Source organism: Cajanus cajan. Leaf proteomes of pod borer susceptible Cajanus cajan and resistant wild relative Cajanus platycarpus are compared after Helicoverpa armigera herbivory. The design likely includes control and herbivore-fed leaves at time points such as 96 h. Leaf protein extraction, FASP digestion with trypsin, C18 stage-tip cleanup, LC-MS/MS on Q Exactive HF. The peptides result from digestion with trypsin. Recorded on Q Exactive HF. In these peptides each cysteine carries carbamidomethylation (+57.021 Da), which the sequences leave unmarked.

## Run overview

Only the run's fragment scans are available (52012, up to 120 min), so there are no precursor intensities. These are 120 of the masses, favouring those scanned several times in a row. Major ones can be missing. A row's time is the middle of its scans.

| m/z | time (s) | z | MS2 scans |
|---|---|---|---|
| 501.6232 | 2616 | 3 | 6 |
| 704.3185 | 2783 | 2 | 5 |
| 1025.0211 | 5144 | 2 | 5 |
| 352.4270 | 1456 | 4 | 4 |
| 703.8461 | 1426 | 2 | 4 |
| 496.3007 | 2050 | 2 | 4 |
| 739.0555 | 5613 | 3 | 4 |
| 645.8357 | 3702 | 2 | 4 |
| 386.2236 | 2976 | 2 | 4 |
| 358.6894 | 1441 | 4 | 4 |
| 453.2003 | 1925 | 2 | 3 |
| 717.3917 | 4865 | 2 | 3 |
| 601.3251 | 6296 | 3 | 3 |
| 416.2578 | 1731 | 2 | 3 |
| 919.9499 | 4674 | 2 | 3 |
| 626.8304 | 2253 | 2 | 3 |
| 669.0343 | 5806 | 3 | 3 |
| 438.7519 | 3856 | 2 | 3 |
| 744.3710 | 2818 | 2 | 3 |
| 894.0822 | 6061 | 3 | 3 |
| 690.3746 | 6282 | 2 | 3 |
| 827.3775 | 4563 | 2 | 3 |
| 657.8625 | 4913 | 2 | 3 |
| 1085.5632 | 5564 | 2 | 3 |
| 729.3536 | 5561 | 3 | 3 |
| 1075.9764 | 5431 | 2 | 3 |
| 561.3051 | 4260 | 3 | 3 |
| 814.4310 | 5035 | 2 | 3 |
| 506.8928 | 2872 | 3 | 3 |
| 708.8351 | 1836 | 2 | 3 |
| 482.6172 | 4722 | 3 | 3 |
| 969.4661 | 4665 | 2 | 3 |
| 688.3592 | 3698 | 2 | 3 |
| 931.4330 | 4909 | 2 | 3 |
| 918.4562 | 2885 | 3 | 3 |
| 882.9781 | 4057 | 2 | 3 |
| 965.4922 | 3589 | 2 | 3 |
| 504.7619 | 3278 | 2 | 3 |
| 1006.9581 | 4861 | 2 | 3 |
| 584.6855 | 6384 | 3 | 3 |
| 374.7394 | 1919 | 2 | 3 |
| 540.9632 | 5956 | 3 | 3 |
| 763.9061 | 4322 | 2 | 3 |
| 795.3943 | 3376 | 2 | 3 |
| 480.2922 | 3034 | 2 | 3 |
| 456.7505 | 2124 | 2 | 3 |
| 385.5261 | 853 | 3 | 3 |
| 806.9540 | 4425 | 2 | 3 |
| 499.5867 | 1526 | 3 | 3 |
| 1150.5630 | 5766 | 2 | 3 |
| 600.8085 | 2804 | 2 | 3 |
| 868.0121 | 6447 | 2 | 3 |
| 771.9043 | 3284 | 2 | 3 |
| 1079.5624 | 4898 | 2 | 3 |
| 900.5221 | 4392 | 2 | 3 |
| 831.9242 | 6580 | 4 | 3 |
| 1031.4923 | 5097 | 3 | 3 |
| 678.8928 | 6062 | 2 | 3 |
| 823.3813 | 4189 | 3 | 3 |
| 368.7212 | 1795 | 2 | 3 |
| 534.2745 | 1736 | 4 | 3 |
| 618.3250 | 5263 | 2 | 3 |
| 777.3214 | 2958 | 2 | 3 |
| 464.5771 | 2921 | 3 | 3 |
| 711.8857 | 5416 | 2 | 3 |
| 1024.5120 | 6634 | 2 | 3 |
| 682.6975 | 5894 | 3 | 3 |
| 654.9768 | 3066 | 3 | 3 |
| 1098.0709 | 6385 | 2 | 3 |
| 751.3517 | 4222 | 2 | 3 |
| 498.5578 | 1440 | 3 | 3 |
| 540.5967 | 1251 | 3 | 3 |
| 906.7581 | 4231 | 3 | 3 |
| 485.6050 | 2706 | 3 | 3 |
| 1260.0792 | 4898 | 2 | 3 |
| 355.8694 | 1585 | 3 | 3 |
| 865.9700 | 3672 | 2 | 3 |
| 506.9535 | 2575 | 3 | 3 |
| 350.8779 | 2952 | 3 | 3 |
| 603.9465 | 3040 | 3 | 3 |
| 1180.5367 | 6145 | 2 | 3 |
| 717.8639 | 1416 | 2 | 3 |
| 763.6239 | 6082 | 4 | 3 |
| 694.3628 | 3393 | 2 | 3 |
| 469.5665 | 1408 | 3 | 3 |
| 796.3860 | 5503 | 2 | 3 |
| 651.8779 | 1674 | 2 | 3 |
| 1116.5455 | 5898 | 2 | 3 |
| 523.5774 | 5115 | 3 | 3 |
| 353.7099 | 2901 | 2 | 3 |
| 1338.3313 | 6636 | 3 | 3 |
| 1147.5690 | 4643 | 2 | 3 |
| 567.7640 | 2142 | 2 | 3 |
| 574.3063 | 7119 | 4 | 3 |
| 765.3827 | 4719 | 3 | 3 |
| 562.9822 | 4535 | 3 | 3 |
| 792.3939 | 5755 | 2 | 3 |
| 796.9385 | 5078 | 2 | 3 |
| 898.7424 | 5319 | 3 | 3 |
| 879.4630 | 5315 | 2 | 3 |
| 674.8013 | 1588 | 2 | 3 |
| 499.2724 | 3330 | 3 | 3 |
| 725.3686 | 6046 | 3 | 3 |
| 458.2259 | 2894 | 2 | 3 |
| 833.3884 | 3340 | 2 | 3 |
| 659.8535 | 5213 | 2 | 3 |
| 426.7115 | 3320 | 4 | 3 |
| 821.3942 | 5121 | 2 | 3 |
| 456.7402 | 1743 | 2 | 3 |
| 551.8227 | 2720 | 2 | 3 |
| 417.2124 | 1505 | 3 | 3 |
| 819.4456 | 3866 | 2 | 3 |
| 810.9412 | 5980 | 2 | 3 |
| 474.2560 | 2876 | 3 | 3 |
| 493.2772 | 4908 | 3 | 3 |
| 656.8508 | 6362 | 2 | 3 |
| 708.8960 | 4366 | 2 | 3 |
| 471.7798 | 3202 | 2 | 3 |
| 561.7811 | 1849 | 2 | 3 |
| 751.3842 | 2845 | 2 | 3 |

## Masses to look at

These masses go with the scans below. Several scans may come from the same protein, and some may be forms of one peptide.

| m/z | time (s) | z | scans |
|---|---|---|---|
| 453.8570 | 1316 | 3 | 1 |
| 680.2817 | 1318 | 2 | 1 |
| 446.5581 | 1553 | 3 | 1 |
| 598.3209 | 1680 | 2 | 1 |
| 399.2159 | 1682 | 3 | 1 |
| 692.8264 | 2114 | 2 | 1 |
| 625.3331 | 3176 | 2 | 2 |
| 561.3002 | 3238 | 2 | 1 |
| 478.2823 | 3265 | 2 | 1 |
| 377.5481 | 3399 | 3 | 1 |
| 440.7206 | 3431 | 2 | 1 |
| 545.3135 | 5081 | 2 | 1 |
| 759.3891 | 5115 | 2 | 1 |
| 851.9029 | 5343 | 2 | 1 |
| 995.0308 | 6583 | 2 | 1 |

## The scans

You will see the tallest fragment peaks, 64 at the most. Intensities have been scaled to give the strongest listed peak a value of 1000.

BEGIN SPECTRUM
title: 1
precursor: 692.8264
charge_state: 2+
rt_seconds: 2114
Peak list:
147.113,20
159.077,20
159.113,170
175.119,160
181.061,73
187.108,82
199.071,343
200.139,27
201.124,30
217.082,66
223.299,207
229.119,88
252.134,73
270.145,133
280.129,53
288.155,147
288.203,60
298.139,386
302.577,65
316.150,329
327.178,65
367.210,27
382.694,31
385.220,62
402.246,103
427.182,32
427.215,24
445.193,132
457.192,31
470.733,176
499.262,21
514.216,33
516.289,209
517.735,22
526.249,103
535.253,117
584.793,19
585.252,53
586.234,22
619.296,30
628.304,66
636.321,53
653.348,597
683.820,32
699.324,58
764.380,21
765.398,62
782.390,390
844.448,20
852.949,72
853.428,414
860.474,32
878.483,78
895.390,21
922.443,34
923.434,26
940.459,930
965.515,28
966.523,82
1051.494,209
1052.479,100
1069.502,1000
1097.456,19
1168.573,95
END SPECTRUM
Sequences that fit:
1. (ac)-SSVESAEHNNIR - 0.99
Protein: Mitogen-activated protein kinase (KK1_021418, A0A151UCT4)
Explained peaks: internal SA 159.077 | internal SV-CO 159.113 | y1 175.119 | internal SV 187.108 | b2-H2O 199.071 | internal VE-CO 201.124 | b2 217.082 | internal VE 229.119 | a3 288.155 | y2 288.203 | b3-H2O 298.139 | b3 316.150 | y6-H2O^2 382.694 | y3-NH3 385.220 | y3 402.246 | b4-H2O 427.182 | y7^2 427.215 | b4 445.193 | y8^2 470.733 | y4-NH3 499.262 | b5-H2O 514.216 | y4 516.289 | y9-H2O^2 526.249 | y9^2 535.253 | y10^2 584.793 | b6-H2O 585.252 | y11-H2O^2 619.296 | y11^2 628.304 | y5-NH3 636.321 | y5 653.348 | parent-H2O^2 683.820 | y6-H2O 764.380 | y6 782.390 | y7 853.428 | y8-H2O 922.443 | y8-NH3 923.434 | y8 940.459 | y9-H2O 1051.494 | y9-NH3 1052.479 | y9 1069.502 | b10 1097.456 | y10 1168.573

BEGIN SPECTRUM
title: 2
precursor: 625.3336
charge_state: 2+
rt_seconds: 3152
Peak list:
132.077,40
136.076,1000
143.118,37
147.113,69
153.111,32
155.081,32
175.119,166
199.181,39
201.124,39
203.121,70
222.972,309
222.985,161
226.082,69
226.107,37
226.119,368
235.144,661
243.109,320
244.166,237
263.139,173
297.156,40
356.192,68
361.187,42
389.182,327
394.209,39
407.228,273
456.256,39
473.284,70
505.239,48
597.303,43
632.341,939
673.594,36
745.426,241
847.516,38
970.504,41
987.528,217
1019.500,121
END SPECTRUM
Sequences that fit:
1. YVNQLPQYPK - 0.99
Protein: Mitogen-activated protein kinase (KK1_021418, A0A151UCT4)
Explained peaks: Y immonium 136.076 | y1 147.113 | internal PQ 226.119 | a2 235.144 | internal NQ 243.109 | y2 244.166 | b2 263.139 | internal NQL 356.192 | internal PQY 389.182 | y3 407.228 | b4 505.239 | y5 632.341 | y6 745.426 | y8-NH3 970.504 | y8 987.528

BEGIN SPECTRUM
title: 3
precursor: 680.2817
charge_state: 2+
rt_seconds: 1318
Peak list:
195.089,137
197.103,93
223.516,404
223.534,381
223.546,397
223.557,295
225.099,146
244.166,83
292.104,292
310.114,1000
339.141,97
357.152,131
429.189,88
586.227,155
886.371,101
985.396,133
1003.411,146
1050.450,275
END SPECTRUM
Sequences that fit:
1. DGHFETASASHSGG - 0.60
Protein: Adenylyl cyclase-associated protein (KK1_012353, A0A151TG90), if the peptide is right
Explained peaks: internal GH 195.089 | internal SH-CO 197.103 | internal SH 225.099 | b3-H2O 292.104 | b3 310.114 | y4-H2O 339.141 | y4 357.152 | b5 586.227 | b10-H2O 985.396 | b10 1003.411 | y11 1050.450

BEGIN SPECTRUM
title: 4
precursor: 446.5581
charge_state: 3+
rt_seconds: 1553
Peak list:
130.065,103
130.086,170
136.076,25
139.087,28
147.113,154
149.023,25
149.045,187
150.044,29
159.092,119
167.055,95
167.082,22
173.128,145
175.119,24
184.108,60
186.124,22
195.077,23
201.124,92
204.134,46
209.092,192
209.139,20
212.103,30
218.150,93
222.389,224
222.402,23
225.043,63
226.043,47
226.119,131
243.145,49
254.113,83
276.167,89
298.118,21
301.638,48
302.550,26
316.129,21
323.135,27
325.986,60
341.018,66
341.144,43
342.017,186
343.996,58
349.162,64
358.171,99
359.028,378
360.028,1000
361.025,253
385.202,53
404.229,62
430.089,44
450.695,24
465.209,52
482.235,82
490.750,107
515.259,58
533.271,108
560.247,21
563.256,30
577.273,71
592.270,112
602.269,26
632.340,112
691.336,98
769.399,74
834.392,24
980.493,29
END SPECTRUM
Sequences that fit:
1. NKDPNHVEWAK - 0.99
Protein: Adenylyl cyclase-associated protein (KK1_012353, A0A151TG90)
Explained peaks: y1-NH3 130.086 | y1 147.113 | W immonium 159.092 | y2-NH3 201.124 | y2 218.150 | b2-NH3 226.119 | b2 243.145 | b3-NH3 341.144 | internal PNH 349.162 | b3 358.171 | y6^2 385.202 | y3 404.229 | y8-NH3^2 482.235 | y8^2 490.750 | y4-H2O 515.259 | y4 533.271 | internal PNHVE 577.273 | y5 632.340 | y6 769.399 | y8 980.493

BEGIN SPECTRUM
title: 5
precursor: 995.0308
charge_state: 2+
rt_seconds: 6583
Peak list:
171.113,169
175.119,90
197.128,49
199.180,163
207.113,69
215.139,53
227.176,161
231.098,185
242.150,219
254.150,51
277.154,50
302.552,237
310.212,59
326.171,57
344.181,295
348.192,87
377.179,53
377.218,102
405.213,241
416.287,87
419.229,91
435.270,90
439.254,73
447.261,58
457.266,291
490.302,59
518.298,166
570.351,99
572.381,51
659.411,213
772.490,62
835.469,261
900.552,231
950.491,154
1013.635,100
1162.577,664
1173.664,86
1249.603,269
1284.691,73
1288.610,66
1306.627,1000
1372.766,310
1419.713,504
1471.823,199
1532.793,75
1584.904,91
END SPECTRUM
Sequences that fit:
1. LITELLGSPDDASLEFLR - 0.99
Protein: a variant or close relative of Mitogen-activated protein kinase (KK1_021418, A0A151UCT4)
Explained peaks: internal LG 171.113 | y1 175.119 | internal IT-H2O 197.128 | a2 199.180 | internal IT 215.139 | b2 227.176 | internal TE 231.098 | b3-H2O 310.212 | internal ITE-H2O 326.171 | internal ITE 344.181 | y3 435.270 | b4-H2O 439.254 | b4 457.266 | b5 570.351 | y7 835.469 | y8 950.491 | y10 1162.577 | y11 1249.603 | y12-H2O 1288.610 | y12 1306.627 | y13 1419.713 | y14 1532.793

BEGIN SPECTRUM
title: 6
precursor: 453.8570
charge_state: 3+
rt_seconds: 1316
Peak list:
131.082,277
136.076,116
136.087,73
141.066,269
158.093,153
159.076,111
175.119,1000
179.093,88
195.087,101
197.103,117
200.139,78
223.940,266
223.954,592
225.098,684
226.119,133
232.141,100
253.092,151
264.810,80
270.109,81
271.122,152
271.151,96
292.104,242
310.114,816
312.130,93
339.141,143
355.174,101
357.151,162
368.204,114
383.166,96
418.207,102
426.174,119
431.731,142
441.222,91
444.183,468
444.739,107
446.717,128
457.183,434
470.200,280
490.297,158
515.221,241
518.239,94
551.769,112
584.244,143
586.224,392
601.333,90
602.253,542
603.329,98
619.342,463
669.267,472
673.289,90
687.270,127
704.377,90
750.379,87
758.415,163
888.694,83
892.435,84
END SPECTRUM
Sequences that fit:
1. DGHFETASASHSGG - 0.99
Protein: Adenylyl cyclase-associated protein (KK1_012353, A0A151TG90)
Explained peaks: b3-H2O 292.104 | b3 310.114 | internal SHS 312.130 | y4-H2O 339.141 | y4 357.151 | internal SASH 383.166 | y5-H2O 426.174 | y5 444.183 | b4 457.183 | y6 515.221 | y7-H2O 584.244 | b5 586.224 | y7 602.253 | b6-H2O 669.267 | y8 673.289 | b6 687.270

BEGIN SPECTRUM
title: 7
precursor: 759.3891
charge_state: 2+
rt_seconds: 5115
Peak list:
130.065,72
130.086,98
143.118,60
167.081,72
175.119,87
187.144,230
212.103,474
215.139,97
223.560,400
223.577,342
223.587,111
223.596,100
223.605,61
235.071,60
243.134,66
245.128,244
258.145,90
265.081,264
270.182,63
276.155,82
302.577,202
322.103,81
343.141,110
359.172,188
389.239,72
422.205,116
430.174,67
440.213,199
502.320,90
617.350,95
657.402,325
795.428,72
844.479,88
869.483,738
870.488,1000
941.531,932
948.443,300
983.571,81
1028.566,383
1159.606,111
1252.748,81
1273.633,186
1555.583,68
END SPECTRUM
Sequences that fit:
1. FPNMSPGAVDLLEK - 0.99
Protein: Mitogen-activated protein kinase (KK1_021418, A0A151UCT4)
Explained peaks: y1-NH3 130.086 | b2 245.128 | y2-H2O 258.145 | y2 276.155 | internal PNM 343.141 | b3 359.172 | y3 389.239 | internal PNMS 430.174 | internal PGAVD 440.213 | y4 502.320 | y5 617.350 | y8 844.479 | y9 941.531 | y10 1028.566 | y11 1159.606 | y12 1273.633

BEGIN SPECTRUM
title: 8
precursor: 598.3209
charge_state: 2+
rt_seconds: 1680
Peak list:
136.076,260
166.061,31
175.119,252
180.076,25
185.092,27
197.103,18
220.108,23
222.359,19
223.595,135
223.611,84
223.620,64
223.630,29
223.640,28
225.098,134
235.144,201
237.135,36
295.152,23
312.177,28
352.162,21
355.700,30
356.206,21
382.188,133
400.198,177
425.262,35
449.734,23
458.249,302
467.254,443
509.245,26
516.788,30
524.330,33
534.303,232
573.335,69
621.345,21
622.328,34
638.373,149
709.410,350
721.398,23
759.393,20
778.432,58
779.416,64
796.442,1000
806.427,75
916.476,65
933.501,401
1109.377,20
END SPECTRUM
Sequences that fit:
1. YVHSANVLHR - 0.99
Protein: Mitogen-activated protein kinase (KK1_021418, A0A151UCT4)
Explained peaks: Y immonium 136.076 | y1 175.119 | internal HS-CO 197.103 | internal HS 225.098 | a2 235.144 | internal VH 237.135 | y2-NH3 295.152 | y2 312.177 | b3-H2O 382.188 | b3 400.198 | y3 425.262 | y8-H2O^2 458.249 | y8^2 467.254 | y9^2 516.788 | y4 524.330 | y5-NH3 621.345 | y5 638.373 | y6 709.410 | y7-H2O 778.432 | y7-NH3 779.416 | y7 796.442 | y8-NH3 916.476 | y8 933.501

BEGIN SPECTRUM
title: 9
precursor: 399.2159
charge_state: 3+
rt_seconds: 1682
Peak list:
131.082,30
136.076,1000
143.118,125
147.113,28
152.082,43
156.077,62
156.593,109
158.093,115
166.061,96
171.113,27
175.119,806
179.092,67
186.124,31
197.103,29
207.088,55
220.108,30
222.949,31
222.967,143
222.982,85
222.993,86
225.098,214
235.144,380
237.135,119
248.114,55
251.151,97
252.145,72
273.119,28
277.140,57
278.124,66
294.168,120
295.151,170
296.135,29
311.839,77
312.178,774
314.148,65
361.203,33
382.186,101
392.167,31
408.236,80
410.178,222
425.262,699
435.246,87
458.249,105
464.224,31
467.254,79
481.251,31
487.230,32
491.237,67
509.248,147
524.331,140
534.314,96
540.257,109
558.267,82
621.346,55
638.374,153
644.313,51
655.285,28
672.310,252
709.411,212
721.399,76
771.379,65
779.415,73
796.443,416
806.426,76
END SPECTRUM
Same neutral mass as scan 8, in a different charge state and at about the same time. Shared peaks include that scan's y1, y2, y3, y4, y5, y6, y7 and y8^2.
Sequences that fit:
1. YVHSANVLHR - 0.99
Protein: Mitogen-activated protein kinase (KK1_021418, A0A151UCT4)
Explained peaks: Y immonium 136.076 | y2^2 156.593 | y1-NH3 158.093 | y1 175.119 | internal HS-CO 197.103 | internal HS-H2O 207.088 | internal HS 225.098 | a2 235.144 | internal VH 237.135 | internal LH 251.151 | internal SAN 273.119 | internal HSA-H2O 278.124 | y2-H2O 294.168 | y2-NH3 295.151 | internal HSA 296.135 | y8^3 311.839 | y2 312.178 | b3-H2O 382.186 | y3-NH3 408.236 | internal HSAN 410.178 | y3 425.262 | y8-H2O^2 458.249 | y8^2 467.254 | b4 487.230 | y4 524.331 | b5-H2O 540.257 | b5 558.267 | y5-NH3 621.346 | y5 638.374 | a6 644.313 | b6-NH3 655.285 | b6 672.310 | y6 709.411 | b7 771.379 | y7-NH3 779.415 | y7 796.443

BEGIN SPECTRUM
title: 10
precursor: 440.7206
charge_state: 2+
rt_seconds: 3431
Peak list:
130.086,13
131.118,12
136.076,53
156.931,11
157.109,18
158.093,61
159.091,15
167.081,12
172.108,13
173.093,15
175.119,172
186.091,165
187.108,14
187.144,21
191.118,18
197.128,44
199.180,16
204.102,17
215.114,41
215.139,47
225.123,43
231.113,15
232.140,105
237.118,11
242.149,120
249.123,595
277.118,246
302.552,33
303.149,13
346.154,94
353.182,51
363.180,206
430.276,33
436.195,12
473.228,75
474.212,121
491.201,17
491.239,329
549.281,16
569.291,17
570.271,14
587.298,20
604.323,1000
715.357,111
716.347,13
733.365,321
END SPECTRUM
Sequences that fit:
1. FELQMGR - 0.99
Protein: Adenylyl cyclase-associated protein (KK1_012353, A0A151TG90)
Explained peaks: y1-H2O 157.109 | y1-NH3 158.093 | y1 175.119 | y2-NH3 215.114 | y2 232.140 | internal LQ 242.149 | a2 249.123 | b2 277.118 | y3-NH3 346.154 | y3 363.180 | y4-H2O 473.228 | y4-NH3 474.212 | y4 491.239 | y5-NH3 587.298 | y5 604.323 | y6-H2O 715.357 | y6 733.365

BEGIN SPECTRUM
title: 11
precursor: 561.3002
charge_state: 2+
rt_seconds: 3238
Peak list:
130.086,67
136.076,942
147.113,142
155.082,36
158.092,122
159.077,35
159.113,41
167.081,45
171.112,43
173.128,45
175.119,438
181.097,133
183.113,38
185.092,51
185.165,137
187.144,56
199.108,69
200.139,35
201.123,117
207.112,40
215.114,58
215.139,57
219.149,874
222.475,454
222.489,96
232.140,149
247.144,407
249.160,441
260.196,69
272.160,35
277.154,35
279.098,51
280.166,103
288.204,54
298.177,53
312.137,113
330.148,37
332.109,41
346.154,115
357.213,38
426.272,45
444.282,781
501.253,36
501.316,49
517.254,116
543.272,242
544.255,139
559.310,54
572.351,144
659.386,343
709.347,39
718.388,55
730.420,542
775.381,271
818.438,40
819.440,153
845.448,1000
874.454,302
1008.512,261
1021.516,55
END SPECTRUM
Sequences that fit:
1. LYDASANVLR - 0.99
Protein: Mitotic checkpoint protein BUB3 (KK1_008010, A0A151U7M0)
Explained peaks: Y immonium 136.076 | y1-NH3 158.092 | internal AS 159.077 | y1 175.119 | a2 249.160 | b2 277.154 | internal YD 279.098 | y2 288.204 | y4 501.316 | y5 572.351 | y6 659.386 | y7 730.420 | y8 845.448 | y9 1008.512

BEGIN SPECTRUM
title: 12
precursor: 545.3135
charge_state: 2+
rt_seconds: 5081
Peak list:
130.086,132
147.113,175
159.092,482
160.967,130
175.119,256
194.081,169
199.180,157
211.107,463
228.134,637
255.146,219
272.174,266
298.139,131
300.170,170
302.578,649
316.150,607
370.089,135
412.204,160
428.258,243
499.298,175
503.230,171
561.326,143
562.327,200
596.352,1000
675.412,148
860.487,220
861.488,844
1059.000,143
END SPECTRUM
Sequences that fit: no confident match

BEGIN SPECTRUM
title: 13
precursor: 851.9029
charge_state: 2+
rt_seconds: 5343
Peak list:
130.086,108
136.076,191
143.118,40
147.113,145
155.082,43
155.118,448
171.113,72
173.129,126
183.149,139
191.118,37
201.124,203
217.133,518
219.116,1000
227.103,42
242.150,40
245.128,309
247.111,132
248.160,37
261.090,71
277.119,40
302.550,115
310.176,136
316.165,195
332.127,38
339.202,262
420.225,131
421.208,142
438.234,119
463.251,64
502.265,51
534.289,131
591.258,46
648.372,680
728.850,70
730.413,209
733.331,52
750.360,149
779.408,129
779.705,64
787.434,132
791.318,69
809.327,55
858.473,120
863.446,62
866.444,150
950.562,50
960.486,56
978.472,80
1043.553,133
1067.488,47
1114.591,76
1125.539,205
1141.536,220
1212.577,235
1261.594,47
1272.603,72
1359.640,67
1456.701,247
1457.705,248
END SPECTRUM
Sequences that fit:
1. VAMEFFDLSEASQTK - 0.90
Protein: a variant or close relative of Mitotic checkpoint protein BUB3 (KK1_008010, A0A151U7M0)
Explained peaks: y1-NH3 130.086 | a2 143.118 | y1 147.113 | b2 171.113 | y2 248.160 | y4 463.251 | y5 534.289 | y7-NH3 733.331 | y7 750.360 | y8 863.446 | y9 978.472 | y10 1125.539 | y11 1272.603

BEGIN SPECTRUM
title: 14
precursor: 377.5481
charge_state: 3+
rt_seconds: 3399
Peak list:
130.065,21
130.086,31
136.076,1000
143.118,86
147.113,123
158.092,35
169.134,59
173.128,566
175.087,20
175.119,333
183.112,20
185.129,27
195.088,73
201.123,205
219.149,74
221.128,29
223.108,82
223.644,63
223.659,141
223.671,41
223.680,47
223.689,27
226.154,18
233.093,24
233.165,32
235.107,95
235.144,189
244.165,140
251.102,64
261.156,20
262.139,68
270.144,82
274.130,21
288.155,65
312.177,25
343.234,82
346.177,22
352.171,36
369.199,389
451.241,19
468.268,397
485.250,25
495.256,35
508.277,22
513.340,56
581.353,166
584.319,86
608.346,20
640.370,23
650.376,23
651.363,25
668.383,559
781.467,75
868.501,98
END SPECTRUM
Sequences that fit:
1. VYSLSLVGHR - 0.99
Protein: Mitotic checkpoint protein BUB3 (KK1_008010, A0A151U7M0)
Explained peaks: Y immonium 136.076 | y1-NH3 158.092 | internal SL-CO 173.128 | y1 175.119 | internal SL-H2O 183.112 | internal GH 195.088 | internal SL 201.123 | internal YS-CO 223.108 | internal YS-H2O 233.093 | a2 235.144 | internal YS 251.102 | internal SLS-H2O 270.144 | internal SLS 288.155 | y2 312.177 | y3-NH3 352.171 | y3 369.199 | y4-NH3 451.241 | y4 468.268 | y5 581.353 | y6-H2O 650.376 | y6-NH3 651.363 | y6 668.383 | y7 781.467 | y8 868.501

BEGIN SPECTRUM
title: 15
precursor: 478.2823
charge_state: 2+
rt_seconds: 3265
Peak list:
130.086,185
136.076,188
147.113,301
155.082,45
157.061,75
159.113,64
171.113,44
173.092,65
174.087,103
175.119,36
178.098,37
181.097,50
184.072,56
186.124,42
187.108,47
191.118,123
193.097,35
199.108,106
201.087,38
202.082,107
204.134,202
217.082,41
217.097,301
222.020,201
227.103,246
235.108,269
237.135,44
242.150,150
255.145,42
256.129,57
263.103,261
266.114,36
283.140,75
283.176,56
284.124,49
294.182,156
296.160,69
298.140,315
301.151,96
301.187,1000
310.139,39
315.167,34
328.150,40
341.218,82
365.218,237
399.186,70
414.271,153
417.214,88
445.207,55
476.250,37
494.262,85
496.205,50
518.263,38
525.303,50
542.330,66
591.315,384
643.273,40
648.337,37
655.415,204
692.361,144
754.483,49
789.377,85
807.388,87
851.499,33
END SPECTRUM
Sequences that fit:
1. NSVLQIPGK - 0.99
Protein: Adenylyl cyclase-associated protein (KK1_012353, A0A151TG90)
Explained peaks: y1-NH3 130.086 | y1 147.113 | a2 174.087 | b2-H2O 184.072 | y2-H2O 186.124 | y2-NH3 187.108 | b2 202.082 | y2 204.134 | b3-H2O 283.140 | y3-H2O 283.176 | b3-NH3 284.124 | b3 301.151 | y3 301.187 | internal VLQ 341.218 | y4 414.271 | y5-NH3 525.303 | y5 542.330 | y6 655.415 | y7 754.483
Likely co-fragmented peptide: FDTPEAFK (2+), giving b2 263.103 | y2 294.182 | y3 365.218 | y4 494.262 | y5 591.315 | y6 692.361 | y7 807.388

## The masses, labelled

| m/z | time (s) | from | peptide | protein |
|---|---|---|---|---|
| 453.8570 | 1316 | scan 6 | DGHFETASASHSGG | Adenylyl cyclase-associated protein (A0A151TG90) |
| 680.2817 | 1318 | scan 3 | DGHFETASASHSGG (uncertain) | Adenylyl cyclase-associated protein (A0A151TG90), if the peptide is right |
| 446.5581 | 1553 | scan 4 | NKDPNHVEWAK | Adenylyl cyclase-associated protein (A0A151TG90) |
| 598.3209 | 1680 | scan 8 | YVHSANVLHR | Mitogen-activated protein kinase (A0A151UCT4) |
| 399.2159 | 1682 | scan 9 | YVHSANVLHR | Mitogen-activated protein kinase (A0A151UCT4) |
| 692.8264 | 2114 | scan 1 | (ac)-SSVESAEHNNIR | Mitogen-activated protein kinase (A0A151UCT4) |
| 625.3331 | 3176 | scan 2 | YVNQLPQYPK | Mitogen-activated protein kinase (A0A151UCT4) |
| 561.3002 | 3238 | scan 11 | LYDASANVLR | Mitotic checkpoint protein BUB3 (A0A151U7M0) |
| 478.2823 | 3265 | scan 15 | NSVLQIPGK | Adenylyl cyclase-associated protein (A0A151TG90) |
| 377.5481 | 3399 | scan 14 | VYSLSLVGHR | Mitotic checkpoint protein BUB3 (A0A151U7M0) |
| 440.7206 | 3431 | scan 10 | FELQMGR | Adenylyl cyclase-associated protein (A0A151TG90) |
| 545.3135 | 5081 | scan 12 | not assigned | - |
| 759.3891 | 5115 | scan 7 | FPNMSPGAVDLLEK | Mitogen-activated protein kinase (A0A151UCT4) |
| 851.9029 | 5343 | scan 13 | VAMEFFDLSEASQTK | a variant or close relative of Mitotic checkpoint protein BUB3 (A0A151U7M0) |
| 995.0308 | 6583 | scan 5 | LITELLGSPDDASLEFLR | a variant or close relative of Mitogen-activated protein kinase (A0A151UCT4) |

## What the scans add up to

- Scans 1, 2, 5, 7, 8 and 9: 5 peptides of Mitogen-activated protein kinase (KK1_021418, A0A151UCT4) or of its close relatives.
- Scans 4, 6, 10 and 15: 4 peptides of Adenylyl cyclase-associated protein (KK1_012353, A0A151TG90). These scans cover residues 213-223, 349-355, 386-394 and 493-506 of its 506 residues. Scan 3 may belong here too.
- Scans 11, 13 and 14: 3 peptides of Mitotic checkpoint protein BUB3 (KK1_008010, A0A151U7M0) or of its close relatives.